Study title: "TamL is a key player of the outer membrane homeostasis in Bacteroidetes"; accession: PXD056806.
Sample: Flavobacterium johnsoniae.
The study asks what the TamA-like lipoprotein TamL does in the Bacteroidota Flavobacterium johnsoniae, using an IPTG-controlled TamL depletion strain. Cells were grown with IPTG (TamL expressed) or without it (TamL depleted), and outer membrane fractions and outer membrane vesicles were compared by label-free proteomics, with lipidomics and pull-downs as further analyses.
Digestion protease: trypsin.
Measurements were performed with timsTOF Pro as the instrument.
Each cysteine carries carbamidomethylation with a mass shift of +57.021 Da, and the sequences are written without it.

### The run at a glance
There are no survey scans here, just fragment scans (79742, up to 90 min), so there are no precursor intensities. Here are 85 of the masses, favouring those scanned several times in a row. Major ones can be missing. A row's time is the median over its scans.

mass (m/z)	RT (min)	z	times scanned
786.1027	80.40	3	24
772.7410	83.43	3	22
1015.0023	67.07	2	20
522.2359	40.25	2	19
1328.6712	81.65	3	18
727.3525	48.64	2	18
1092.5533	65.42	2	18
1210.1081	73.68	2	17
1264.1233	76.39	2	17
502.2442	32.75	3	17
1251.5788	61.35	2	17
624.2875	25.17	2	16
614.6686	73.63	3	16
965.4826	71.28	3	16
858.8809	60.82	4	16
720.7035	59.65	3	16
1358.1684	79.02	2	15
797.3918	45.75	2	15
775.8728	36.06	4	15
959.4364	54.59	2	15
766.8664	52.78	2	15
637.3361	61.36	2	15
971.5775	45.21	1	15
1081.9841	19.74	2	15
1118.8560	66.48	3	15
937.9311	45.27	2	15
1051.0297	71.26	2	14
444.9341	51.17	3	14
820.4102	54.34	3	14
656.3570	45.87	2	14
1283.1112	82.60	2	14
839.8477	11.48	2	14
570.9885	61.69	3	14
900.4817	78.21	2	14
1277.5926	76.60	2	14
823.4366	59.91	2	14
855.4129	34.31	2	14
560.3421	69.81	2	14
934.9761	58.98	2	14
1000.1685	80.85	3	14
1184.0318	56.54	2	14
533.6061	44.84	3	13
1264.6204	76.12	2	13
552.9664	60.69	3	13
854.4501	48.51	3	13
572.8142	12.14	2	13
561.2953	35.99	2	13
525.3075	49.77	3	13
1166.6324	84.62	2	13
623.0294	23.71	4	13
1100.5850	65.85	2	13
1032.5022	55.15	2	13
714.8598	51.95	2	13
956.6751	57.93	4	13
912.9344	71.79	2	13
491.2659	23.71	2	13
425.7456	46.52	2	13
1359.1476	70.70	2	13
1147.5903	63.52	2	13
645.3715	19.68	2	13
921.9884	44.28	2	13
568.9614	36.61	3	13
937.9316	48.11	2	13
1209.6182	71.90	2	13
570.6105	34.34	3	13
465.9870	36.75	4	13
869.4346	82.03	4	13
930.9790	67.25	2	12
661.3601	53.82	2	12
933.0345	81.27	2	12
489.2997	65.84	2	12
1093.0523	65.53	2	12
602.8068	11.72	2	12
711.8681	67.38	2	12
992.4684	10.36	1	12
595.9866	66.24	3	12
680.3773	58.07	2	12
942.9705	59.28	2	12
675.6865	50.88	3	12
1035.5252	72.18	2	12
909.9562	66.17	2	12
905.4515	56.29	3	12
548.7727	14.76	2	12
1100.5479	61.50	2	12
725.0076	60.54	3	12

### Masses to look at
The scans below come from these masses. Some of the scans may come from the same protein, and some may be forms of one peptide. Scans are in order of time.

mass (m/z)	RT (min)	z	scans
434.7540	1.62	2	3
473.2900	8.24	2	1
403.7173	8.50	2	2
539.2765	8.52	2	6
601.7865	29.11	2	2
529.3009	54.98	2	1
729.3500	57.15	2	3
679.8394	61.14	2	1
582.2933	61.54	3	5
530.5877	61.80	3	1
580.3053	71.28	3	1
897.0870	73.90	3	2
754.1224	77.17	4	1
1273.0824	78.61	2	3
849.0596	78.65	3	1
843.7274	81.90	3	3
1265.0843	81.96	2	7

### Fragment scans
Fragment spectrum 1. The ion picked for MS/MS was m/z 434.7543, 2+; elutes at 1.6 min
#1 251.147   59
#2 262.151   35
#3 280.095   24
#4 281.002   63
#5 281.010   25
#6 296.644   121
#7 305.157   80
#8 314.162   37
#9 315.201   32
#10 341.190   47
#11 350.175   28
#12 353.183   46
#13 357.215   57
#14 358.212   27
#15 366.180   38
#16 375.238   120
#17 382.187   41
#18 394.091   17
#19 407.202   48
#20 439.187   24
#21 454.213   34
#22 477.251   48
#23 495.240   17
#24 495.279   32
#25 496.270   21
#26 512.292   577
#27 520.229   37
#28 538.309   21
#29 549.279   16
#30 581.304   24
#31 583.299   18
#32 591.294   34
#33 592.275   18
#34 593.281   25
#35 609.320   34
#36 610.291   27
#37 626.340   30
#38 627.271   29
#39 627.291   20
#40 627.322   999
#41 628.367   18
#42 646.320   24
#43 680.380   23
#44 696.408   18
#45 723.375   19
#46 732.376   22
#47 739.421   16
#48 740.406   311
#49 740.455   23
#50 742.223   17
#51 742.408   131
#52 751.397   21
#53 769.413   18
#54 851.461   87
Peak annotations: y(2) +SR = 262.151, y(3) +L = 375.238, y(4) +H = 512.292, y(5) +N(+0.98) = 627.322, y(5)^2 = 314.162, y(6) +I = 740.406, b(3) +KIN(+0.98) = 357.215, y(3)-NH3 = 358.212, y(5)-H2O = 609.320, y(5)-NH3 = 610.291, y(5)-H2O^2 = 305.157, y(6)-NH3 = 723.375, b(4)-NH3 = 477.251, int(IN(+0.98)H) = 366.180
Rank 1: KIN(+0.98)HLSR
Chance of being right: 99%

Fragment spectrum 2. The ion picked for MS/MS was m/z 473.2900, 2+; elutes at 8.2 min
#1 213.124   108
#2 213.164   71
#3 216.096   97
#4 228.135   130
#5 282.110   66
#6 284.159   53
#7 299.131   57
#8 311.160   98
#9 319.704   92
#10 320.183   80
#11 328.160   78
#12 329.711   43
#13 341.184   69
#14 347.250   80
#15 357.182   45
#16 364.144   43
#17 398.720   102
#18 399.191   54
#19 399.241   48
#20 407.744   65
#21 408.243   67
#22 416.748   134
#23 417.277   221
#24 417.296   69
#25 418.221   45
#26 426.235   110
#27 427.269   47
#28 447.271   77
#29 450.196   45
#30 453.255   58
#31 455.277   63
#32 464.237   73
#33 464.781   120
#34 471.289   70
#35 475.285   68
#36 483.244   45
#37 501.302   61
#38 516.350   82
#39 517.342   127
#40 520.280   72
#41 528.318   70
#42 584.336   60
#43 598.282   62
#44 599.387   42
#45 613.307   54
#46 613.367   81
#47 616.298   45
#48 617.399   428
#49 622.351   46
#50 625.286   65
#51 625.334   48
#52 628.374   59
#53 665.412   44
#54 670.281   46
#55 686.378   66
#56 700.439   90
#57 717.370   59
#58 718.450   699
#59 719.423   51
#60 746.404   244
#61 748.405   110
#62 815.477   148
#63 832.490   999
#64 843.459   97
Peak annotations: y(4) = 417.277, y(5) +V = 516.350, y(6) +T = 617.399, y(7) +T = 718.450, y(8) +N = 832.490, y(8)^2 = 416.748, b(2) +IN = 228.135, y(6)-H2O = 599.387, y(7)-H2O = 700.439, y(8)-H2O^2 = 407.744, p-NH3^2 = 464.781, int(NT) = 216.096, y(8)-H2O^2 M+1 = 408.243
Rank 1: INTTVAKAK
Chance of being right: 99%

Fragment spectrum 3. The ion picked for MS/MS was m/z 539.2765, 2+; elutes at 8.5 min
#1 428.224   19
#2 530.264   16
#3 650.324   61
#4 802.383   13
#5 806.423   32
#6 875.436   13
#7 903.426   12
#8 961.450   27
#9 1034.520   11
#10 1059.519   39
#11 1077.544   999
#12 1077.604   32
Peak annotations: y(6) = 650.324, y(7) +R = 806.423, b(4) = 428.224, b(8) = 802.383, b(9) +T = 903.426, y(9)-NH3 = 961.450, a(9) = 875.436, p-H2O^2 = 530.264, p = 1077.544
Rank 1: VGDRPGGYTR
Chance of being right: 90%

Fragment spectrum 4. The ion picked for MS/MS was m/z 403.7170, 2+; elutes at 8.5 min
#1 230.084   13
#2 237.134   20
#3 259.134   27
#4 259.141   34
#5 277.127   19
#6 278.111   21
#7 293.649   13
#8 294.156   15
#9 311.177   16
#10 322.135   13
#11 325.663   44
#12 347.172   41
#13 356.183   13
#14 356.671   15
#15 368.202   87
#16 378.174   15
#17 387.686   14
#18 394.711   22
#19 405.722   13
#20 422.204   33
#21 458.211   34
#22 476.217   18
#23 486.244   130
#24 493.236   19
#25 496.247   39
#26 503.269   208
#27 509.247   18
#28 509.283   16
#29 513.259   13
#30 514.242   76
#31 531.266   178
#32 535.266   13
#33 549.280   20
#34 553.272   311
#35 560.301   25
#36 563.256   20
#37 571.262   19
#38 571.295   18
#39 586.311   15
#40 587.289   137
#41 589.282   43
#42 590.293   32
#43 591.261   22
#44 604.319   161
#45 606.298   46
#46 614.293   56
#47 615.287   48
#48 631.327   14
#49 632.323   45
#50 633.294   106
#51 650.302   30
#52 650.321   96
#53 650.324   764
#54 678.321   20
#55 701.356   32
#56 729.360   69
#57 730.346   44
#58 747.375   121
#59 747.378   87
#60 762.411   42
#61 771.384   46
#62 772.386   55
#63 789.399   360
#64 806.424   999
Peak annotations: y(4) = 496.247, y(5) +G = 553.272, y(6) +P = 650.324, y(6)^2 = 325.663, b(3) +RPG = 311.177, b(4) +G = 368.202, b(5) +Y = 531.266, b(6) +T = 632.323, y(2)-NH3 = 259.141, y(3)-NH3 = 422.204, y(5)-H2O = 535.266, y(6)-NH3 = 633.294, b(2)-NH3 = 237.134, b(3)-NH3 = 294.156, b(5)-H2O = 513.259, b(5)-NH3 = 514.242, b(6)-H2O = 614.293, b(6)-NH3 = 615.287, a(5) = 503.269, a(6) = 604.319, p-H2O^2 = 394.711, p = 806.424, int(GGY) = 278.111
Rank 1: RPGGYTR
Chance of being right: 99%

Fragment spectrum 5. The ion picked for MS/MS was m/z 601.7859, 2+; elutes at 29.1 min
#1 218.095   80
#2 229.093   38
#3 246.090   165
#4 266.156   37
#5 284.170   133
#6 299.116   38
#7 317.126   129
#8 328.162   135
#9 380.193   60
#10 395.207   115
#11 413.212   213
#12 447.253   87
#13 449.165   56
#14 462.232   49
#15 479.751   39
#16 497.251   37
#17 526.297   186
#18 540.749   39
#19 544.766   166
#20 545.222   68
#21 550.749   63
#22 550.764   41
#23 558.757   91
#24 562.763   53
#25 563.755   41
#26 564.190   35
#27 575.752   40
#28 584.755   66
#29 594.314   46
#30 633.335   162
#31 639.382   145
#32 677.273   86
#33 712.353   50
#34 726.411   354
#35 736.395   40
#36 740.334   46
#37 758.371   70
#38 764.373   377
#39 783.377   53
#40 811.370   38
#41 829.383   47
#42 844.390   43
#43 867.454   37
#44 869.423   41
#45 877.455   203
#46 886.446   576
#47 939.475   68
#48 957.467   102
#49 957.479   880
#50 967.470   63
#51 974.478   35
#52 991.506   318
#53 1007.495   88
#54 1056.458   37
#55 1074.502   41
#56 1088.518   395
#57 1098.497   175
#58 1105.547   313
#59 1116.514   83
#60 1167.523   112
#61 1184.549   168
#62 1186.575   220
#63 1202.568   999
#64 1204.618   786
Peak annotations: y(2) +HK = 284.170, y(3) +E = 413.212, y(4) +I = 526.297, y(5) +L = 639.382, y(6) +S = 726.411, y(7) +C = 886.446, y(8) +A = 957.479, y(9) +M = 1088.518, y(9)^2 = 544.766, b(2) +NM = 246.090, b(3) +A = 317.126, b(5) +CS = 564.190, b(6) +L = 677.273, b(9) +IEH = 1056.458, y(3)-H2O = 395.207, y(7)-NH3 = 869.423, y(8)-H2O = 939.475, b(3)-H2O = 299.116, a(2) = 218.095, p = 1202.568, int(IEH) = 380.193
Rank 1: NMACSLIEHK
Chance of being right: 99%

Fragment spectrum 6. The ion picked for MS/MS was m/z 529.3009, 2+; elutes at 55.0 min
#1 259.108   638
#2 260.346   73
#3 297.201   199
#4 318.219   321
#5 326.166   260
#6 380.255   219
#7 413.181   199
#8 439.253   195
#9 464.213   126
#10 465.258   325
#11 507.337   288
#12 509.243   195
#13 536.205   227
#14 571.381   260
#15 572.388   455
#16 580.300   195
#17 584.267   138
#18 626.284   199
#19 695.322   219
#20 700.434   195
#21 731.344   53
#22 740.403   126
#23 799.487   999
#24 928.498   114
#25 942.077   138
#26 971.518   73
Peak annotations: y(5) = 571.381, y(6) +E = 700.434, y(7) +V = 799.487, b(2) +(-17.03)-QF = 259.108, b(5) +VEP = 584.267, int(VEPL) = 439.253
Rank 1: (-17.03)-QFVEPLITK
Chance of being right: 99%

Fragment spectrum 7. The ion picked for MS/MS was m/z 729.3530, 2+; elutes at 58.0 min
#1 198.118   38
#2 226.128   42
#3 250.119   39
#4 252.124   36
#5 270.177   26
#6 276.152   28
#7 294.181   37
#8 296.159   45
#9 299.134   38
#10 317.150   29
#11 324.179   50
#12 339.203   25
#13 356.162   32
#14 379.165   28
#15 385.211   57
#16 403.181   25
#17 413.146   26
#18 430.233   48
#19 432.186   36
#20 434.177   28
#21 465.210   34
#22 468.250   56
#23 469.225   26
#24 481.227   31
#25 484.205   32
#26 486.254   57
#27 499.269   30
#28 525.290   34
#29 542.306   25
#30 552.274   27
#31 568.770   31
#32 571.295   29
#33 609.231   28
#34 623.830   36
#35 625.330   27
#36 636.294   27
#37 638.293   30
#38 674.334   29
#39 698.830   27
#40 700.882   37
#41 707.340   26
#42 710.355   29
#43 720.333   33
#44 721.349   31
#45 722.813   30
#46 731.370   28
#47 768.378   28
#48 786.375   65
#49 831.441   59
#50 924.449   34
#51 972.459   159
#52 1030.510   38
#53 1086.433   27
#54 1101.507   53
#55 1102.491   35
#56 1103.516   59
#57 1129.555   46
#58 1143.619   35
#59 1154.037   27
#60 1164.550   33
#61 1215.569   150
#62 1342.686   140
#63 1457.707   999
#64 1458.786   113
Peak annotations: y(2) +FK = 294.181, y(4) +NY = 571.295, y(7) +WNT = 972.459, y(8) +E = 1101.507, y(10) +KL = 1342.686, b(4) = 486.254, b(6) +WN = 786.375, b(9) +TNY = 1164.550, b(3)-H2O = 339.203, b(4)-H2O = 468.250, b(4)-NH3 = 469.225, b(6)-H2O = 768.378, p = 1457.707
Rank 1: DKLEWNTNYFK
Chance of being right: 99%

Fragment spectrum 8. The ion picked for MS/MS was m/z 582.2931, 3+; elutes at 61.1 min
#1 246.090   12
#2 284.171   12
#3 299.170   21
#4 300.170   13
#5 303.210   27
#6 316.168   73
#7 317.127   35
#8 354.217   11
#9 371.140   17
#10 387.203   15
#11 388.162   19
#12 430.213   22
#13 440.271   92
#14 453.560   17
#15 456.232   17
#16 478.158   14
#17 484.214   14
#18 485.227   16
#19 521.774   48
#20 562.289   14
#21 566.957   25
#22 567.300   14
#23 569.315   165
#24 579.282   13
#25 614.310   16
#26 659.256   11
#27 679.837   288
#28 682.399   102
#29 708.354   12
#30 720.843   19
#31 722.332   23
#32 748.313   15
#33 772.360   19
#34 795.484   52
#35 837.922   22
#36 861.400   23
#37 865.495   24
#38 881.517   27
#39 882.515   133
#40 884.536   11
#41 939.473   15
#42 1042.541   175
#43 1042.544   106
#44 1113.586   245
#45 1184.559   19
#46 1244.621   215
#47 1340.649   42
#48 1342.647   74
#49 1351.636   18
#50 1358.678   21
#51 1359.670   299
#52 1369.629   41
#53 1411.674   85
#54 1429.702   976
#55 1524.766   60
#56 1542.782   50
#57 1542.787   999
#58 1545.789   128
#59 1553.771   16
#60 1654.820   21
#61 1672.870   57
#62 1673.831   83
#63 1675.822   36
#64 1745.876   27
Peak annotations: y(2) +KR = 303.210, y(3) +H = 440.271, y(4) +E = 569.315, y(5) +I = 682.399, y(6) +L = 795.484, y(7) +S = 882.515, y(8) +C = 1042.544, y(8)^2 = 521.774, y(9) +A = 1113.586, y(10) +M = 1244.621, y(11) +N = 1358.678, y(11)^2 = 679.837, y(12) +A = 1429.702, y(13) +L = 1542.787, y(14) +M = 1673.831, b(3) +AML = 316.168, b(4) +A = 387.203, y(7)-NH3 = 865.495, y(11)-H2O = 1340.649, y(13)-H2O = 1524.766, int(NM) = 246.090, int(LAN) = 299.170, int(ANM) = 317.127, int(ANMA) = 388.162, int(MLAN) = 430.213
Rank 1: AMLANMACSLIEHKR
Chance of being right: 99%

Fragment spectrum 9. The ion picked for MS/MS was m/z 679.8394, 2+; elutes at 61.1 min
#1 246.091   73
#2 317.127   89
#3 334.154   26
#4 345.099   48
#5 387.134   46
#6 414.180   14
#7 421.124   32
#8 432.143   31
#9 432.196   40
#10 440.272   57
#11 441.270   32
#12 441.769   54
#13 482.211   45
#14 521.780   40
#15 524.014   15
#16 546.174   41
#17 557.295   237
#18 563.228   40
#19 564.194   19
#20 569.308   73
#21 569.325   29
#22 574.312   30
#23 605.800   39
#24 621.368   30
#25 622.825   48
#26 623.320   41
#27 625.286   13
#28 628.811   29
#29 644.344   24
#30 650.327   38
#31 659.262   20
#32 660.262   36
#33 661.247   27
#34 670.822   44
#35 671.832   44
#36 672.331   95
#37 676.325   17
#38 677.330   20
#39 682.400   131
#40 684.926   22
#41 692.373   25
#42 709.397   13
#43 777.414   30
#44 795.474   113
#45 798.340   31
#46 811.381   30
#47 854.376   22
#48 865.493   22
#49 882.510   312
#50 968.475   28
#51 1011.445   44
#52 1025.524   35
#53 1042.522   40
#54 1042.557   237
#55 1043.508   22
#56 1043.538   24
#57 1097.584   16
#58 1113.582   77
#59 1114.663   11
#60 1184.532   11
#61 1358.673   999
Against scan 5, this peptide measures about 156.11 Da heavier. The peaks in common include that scan's b(2), b(3) and b(5). Shifted by that mass: scan 5's y(2) to 440.272 (y(3) here), y(3) to 569.308 (y(4) here), y(4) to 682.400 (y(5) here), y(5) to 795.474 (y(6) here), y(6) to 882.510 (y(7) here).
Peak annotations: y(3) +HKR = 440.272, y(4) +E = 569.308, y(5) +I = 682.400, y(6) +L = 795.474, y(7) +S = 882.510, y(7)^2 = 441.769, y(8) +C = 1042.557, y(8)^2 = 521.780, y(9) +A = 1113.582, y(9)^2 = 557.295, y(10)^2 +M = 622.825, b(2) +NM = 246.091, b(3) +A = 317.127, b(5) +CS = 564.194, b(10) = 1184.532, y(7)-NH3 = 865.493, y(8)-NH3 = 1025.524, b(5)-H2O = 546.174, b(6)-H2O = 659.262, p-H2O^2 = 670.822, p = 1358.673
Rank 1: NMACSLIEHKR
Chance of being right: 99%

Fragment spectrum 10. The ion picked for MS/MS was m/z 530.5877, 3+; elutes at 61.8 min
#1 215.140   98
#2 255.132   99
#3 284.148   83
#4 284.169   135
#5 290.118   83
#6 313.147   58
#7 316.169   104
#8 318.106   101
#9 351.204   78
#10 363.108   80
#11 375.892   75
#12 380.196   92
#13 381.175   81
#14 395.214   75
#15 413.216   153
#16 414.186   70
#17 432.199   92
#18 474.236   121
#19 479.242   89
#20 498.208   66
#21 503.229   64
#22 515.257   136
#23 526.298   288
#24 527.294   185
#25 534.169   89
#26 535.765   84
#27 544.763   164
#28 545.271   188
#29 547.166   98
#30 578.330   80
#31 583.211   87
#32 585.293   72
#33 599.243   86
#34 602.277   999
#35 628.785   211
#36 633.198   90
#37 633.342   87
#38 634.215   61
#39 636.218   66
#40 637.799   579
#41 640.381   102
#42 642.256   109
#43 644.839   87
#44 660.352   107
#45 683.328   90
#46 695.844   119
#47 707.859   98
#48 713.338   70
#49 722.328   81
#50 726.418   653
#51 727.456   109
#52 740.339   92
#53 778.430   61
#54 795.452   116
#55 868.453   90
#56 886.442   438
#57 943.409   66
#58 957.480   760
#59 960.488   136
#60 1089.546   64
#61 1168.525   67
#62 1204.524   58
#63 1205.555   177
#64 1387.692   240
Against scan 8, this peptide measures about 155.12 Da lighter. Recurring here: scan 8's b(3). Moved by the same mass, divided by the ion's charge: scan 8's y(11)^2 to 602.277 (y(10)^2 here), y(13) to 1387.692 (y(12) here).
Peak annotations: y(2) +HK = 284.169, y(3) +E = 413.216, y(4) +I = 526.298, y(6) +SL = 726.418, y(7) +C = 886.442, y(8) +A = 957.480, y(8)^2 = 479.242, y(9)^2 +M = 544.763, y(10)^2 +N(+0.98) = 602.277, y(11)^2 +A = 637.799, y(12) +L = 1387.692, b(3) +AML = 316.169, b(13)^2 = 722.328, y(9)-H2O^2 = 535.765, y(11)-H2O^2 = 628.785, int(IEH) = 380.196, int(CSLI) = 474.236
Rank 1: AMLAN(+0.98)MACSLIEHK
Chance of being right: 99%

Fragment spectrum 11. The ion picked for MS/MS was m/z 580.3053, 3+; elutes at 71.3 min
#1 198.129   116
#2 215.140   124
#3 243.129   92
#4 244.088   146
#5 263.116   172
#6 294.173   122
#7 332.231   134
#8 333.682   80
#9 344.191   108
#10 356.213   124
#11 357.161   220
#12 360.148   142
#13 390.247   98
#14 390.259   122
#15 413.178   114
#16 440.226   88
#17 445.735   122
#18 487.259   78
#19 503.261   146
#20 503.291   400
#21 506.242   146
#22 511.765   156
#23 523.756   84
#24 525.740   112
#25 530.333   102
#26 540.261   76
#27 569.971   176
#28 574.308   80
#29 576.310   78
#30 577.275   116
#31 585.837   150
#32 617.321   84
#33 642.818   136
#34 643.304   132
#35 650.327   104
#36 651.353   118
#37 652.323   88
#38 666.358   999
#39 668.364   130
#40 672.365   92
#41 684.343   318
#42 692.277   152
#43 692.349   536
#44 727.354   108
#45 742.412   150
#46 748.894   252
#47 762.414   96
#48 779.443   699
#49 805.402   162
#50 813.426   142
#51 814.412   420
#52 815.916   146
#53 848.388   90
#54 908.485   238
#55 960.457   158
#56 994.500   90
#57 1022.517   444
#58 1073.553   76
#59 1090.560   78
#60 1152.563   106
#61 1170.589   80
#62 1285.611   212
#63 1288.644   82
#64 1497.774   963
Peak annotations: y(3) +GKK = 332.231, y(5) +NG = 503.291, y(6) +Y = 666.358, y(6)^2 = 333.682, y(7) +L = 779.443, y(8) +E = 908.485, y(9) +N = 1022.517, y(9)^2 = 511.765, y(11)^2 +DF = 642.818, y(12)^2 +V = 692.349, y(13)^2 +L = 748.894, y(14)^2 +E = 813.426, b(3) +IEL = 356.213, b(8) = 960.457, b(9) +L = 1073.553, y(7)-NH3 = 762.414, y(8)-H2O^2 = 445.735, y(9)-NH3^2 = 503.261, y(10)-NH3 = 1152.563, b(7)-NH3 = 814.412, a(2) = 215.140, p-H2O^3 = 574.308
Rank 1: IELVDFNELYNGGKK
Chance of being right: 99%

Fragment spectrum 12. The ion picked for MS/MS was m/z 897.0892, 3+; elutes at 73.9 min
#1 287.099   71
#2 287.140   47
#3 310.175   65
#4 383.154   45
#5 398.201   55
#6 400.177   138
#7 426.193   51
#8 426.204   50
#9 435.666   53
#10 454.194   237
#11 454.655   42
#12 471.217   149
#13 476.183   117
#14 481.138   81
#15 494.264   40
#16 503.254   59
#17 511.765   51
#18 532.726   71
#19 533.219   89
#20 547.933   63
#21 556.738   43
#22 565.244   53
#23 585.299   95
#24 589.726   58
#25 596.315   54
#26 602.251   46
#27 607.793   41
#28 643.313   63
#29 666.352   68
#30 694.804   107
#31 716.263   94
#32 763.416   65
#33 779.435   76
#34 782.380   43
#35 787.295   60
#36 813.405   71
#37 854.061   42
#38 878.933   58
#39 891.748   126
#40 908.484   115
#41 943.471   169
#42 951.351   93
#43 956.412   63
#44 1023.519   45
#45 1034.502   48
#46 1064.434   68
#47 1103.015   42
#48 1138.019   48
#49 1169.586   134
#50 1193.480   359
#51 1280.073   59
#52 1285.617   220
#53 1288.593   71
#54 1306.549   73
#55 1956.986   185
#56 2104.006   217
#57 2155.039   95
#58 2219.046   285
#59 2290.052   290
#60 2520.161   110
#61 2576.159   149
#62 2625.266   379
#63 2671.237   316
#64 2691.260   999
Relative to scan 11, this peptide measures about 950.35 Da heavier. Recurring here: scan 11's y(6), y(7), y(8) and y(9)^2. Moved by the same mass, divided by the ion's charge: scan 11's b(3) to 1306.549 (b(12) here), y(14)^2 to 1288.593 (y(23)^2 here).
Peak annotations: y(6) = 666.352, y(7) +L = 779.435, y(8) +E = 908.484, y(9)^2 +N = 511.765, y(10) +F = 1169.586, y(10)^2 = 585.299, y(14)^2 = 813.405, y(16)^2 +M(+15.99)I = 943.471, y(17) +A = 1956.986, y(18) +M(+15.99) = 2104.006, y(19) +D = 2219.046, y(20) +A = 2290.052, y(23) +GDN = 2576.159, y(23)^2 = 1288.593, b(4) = 400.177, b(5) +A = 471.217, b(9) = 951.351, b(10) +I = 1064.434, b(11) +E = 1193.480, b(12) +L = 1306.549, y(9)-NH3^2 = 503.254, y(19)-CH4SO = 2155.039, y(23)-NH3^2 = 1280.073, b(4)-NH3 = 383.154, b(5)-NH3 = 454.194, b(7)-NH3 = 716.263, b(8)-NH3 = 787.295, int(GDN) = 287.099, int(DM(+15.99)AM(+15.99)) = 481.138
Rank 1: LGDNADM(+15.99)AM(+15.99)IELVDFNELYNGGKK
Chance of being right: 99%

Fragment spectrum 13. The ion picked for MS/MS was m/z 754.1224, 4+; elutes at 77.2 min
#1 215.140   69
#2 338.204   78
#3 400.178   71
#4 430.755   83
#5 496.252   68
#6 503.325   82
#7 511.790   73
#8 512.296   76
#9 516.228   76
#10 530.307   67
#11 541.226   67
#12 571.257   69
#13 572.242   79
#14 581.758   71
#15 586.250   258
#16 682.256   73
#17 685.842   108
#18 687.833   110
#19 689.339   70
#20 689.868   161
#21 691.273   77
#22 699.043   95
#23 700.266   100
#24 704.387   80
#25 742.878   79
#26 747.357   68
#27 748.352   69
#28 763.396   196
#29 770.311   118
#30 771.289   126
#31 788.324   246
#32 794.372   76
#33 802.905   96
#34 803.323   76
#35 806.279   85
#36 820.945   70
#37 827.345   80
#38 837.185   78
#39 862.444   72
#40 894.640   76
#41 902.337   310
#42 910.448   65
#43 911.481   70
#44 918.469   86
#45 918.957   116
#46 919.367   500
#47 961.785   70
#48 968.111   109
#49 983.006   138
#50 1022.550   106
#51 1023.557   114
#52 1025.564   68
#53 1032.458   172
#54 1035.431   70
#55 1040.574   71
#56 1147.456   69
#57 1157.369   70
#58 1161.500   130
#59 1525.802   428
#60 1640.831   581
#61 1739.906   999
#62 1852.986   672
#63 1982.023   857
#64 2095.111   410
Peak annotations: y(4) = 503.325, y(9) = 1022.550, y(9)^2 = 511.790, y(12)^2 +NEL = 689.868, y(13) +F = 1525.802, y(13)^2 = 763.396, y(14) +D = 1640.831, y(15) +V = 1739.906, y(16) +L = 1852.986, y(17) +E = 1982.023, y(18) +I = 2095.111, y(18)^3 = 699.043, b(4) = 400.178, b(6) +AD = 586.250, b(8) +MA = 788.324, b(9) +M = 919.367, b(10) +I = 1032.458, b(11) +E = 1161.500, y(16)-NH3^2 = 918.469, y(17)-NH3^2 = 983.006, b(7)-NH3 = 700.266, b(8)-H2O = 770.311, b(8)-NH3 = 771.289, b(9)-NH3 = 902.337, y(9)^2 M+1 = 512.296, y(9) M+1 = 1023.557
Rank 1: LGDNADMAMIELVDFNELYNGGKKEVK
Chance of being right: 90%

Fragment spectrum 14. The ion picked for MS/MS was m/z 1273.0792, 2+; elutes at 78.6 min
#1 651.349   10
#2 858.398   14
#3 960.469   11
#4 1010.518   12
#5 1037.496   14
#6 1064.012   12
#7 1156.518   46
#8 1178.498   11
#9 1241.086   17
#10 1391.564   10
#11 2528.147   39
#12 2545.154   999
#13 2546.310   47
Peak annotations: y(6) = 651.349, y(10) = 1156.518, p-CH4SO^2 = 1241.086, p = 2545.154
Rank 1: LGDNADMAM(+15.99)IELVDFNELYNGGK
Chance of being right: 30%
Could also be: LGDNADM(+15.99)AMIELVDFNELYNGGK 30%
The peaks do not settle the modification site.

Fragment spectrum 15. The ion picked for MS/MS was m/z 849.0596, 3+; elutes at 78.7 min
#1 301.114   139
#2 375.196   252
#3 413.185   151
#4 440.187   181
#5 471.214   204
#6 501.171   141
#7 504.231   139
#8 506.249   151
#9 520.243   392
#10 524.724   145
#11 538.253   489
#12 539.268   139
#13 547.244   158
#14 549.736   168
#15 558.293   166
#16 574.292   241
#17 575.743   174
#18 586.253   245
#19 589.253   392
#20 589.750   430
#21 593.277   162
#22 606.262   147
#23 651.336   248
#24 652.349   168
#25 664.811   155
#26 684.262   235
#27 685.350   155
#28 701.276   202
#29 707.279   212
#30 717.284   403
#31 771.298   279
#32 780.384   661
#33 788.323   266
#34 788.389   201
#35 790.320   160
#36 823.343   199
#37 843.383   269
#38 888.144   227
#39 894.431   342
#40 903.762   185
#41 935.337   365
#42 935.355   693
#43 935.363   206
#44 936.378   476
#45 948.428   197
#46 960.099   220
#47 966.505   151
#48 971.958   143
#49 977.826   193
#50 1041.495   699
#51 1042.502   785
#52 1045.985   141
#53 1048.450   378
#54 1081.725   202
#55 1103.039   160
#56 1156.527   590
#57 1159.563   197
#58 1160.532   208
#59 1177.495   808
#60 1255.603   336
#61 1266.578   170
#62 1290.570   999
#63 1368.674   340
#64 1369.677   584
Peak annotations: y(4) = 375.196, y(5) +Y = 538.253, y(6) +L = 651.336, y(7) +E = 780.384, y(8) +N = 894.431, y(9) +F = 1041.495, y(10) +D = 1156.527, y(11) +V = 1255.603, y(12) +L = 1368.674, b(5) = 471.214, b(6) +D = 586.253, b(7) +M = 717.284, b(8) +A = 788.323, b(9) +M(+15.99) = 935.363, b(10) +I = 1048.450, b(11) +E = 1177.495, b(12) +L = 1290.570, y(17)-NH3^2 = 971.958, b(8)-NH3 = 771.298, p-NH3^3 = 843.383, int(DNA) = 301.114, int(NELY) = 520.243, y(9) M+1 = 1042.502
Rank 1: LGDNADMAM(+15.99)IELVDFNELYNGGK
Chance of being right: 99%

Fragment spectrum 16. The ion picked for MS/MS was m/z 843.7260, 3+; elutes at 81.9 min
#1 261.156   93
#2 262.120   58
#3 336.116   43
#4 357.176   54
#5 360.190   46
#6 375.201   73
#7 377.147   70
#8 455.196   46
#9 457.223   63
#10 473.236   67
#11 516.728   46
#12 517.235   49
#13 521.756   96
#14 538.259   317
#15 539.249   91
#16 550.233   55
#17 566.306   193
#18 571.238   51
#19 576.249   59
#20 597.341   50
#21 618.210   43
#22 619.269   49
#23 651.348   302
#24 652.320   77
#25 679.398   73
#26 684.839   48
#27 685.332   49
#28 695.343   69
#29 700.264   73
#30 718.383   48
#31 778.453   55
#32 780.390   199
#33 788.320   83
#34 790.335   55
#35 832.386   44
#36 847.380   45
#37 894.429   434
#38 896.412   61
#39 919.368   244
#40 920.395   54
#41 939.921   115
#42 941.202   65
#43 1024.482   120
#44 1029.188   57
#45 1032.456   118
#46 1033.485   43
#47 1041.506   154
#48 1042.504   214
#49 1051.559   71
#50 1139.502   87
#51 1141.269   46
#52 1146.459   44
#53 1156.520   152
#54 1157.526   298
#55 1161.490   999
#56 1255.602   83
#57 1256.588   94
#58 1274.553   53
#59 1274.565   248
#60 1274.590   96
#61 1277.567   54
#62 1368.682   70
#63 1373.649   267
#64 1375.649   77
Compared with scan 15, this peptide measures about 16.00 Da lighter. The peaks in common include scan 15's y(5), y(6), y(7), y(8), y(9), y(10), y(11) and y(12). Shifted by that mass: scan 15's b(9) to 919.368, b(10) to 1032.456, b(11) to 1161.490, b(12) to 1274.565.
Peak annotations: y(3) +GGK = 261.156, y(4) +N = 375.201, y(5) +Y = 538.259, y(6) +L = 651.348, y(7) +E = 780.390, y(8) +N = 894.429, y(9) +F = 1041.506, y(10) +D = 1156.520, y(11) +V = 1255.602, y(12) +L = 1368.682, y(12)^2 = 684.839, b(8) = 788.320, b(9) +M = 919.368, b(10) +I = 1032.456, b(11) +E = 1161.490, b(12) +L = 1274.565, b(13) +V = 1373.649, y(9)-NH3 = 1024.482, y(10)-NH3 = 1139.502, b(7)-NH3 = 700.264, b(12)-H2O = 1256.588, int(FN) = 262.120, int(NEL) = 357.176, int(DFN) = 377.147
Rank 1: LGDNADMAMIELVDFNELYNGGK
Chance of being right: 99%

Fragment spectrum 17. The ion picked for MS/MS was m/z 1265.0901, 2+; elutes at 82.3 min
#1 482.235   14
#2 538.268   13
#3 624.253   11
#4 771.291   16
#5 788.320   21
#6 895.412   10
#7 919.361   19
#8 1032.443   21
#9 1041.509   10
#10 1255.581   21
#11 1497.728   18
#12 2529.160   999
The same neutral mass as scan 16, at another charge and at about the same time. The peaks in common include scan 16's b(8), b(9), b(10), y(5), y(9) and y(11).
Peak annotations: y(5) = 538.268, y(9) = 1041.509, y(11) +VD = 1255.581, y(13) +EL = 1497.728, b(8) = 788.320, b(9) +M = 919.361, b(10) +I = 1032.443, b(8)-NH3 = 771.291, p = 2529.160
Rank 1: LGDNADMAMIELVDFNELYNGGK
Chance of being right: 90%

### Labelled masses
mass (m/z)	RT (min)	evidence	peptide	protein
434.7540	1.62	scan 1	KIN(+0.98)HLSR	rplQ
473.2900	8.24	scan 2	INTTVAKAK	rplQ
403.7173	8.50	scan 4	RPGGYTR	rplQ
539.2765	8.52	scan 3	VGDRPGGYTR	rplQ
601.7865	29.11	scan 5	NMACSLIEHK	rplQ
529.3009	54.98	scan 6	(-17.03)-QFVEPLITK	rplQ
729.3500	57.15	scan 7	DKLEWNTNYFK	kbl
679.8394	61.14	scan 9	NMACSLIEHKR	rplQ
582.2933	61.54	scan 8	AMLANMACSLIEHKR	rplQ
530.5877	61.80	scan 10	AMLAN(+0.98)MACSLIEHK	rplQ
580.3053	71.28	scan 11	IELVDFNELYNGGKK	rplQ
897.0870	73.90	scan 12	LGDNADM(+15.99)AM(+15.99)IELVDFNELYNGGKK	rplQ
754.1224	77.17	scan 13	LGDNADMAMIELVDFNELYNGGKKEVK	rplQ
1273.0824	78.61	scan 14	LGDNADMAM(+15.99)IELVDFNELYNGGK (only a guess)	rplQ, if the peptide is right
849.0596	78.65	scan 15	LGDNADMAM(+15.99)IELVDFNELYNGGK	rplQ
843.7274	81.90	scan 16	LGDNADMAMIELVDFNELYNGGK	rplQ
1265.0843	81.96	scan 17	LGDNADMAMIELVDFNELYNGGK	rplQ

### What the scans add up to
- Scans 1, 2, 3, 4, 5, 6, 8, 9, 10, 11, 12, 13, 15, 16 and 17: 13 peptides of Large ribosomal subunit protein bL17 (rplQ, A5FN14). These scans cover residues 6-12, 19-42, 46-54, 87-96 and 104-130 of its 163 residues. Scan 14 may belong here too.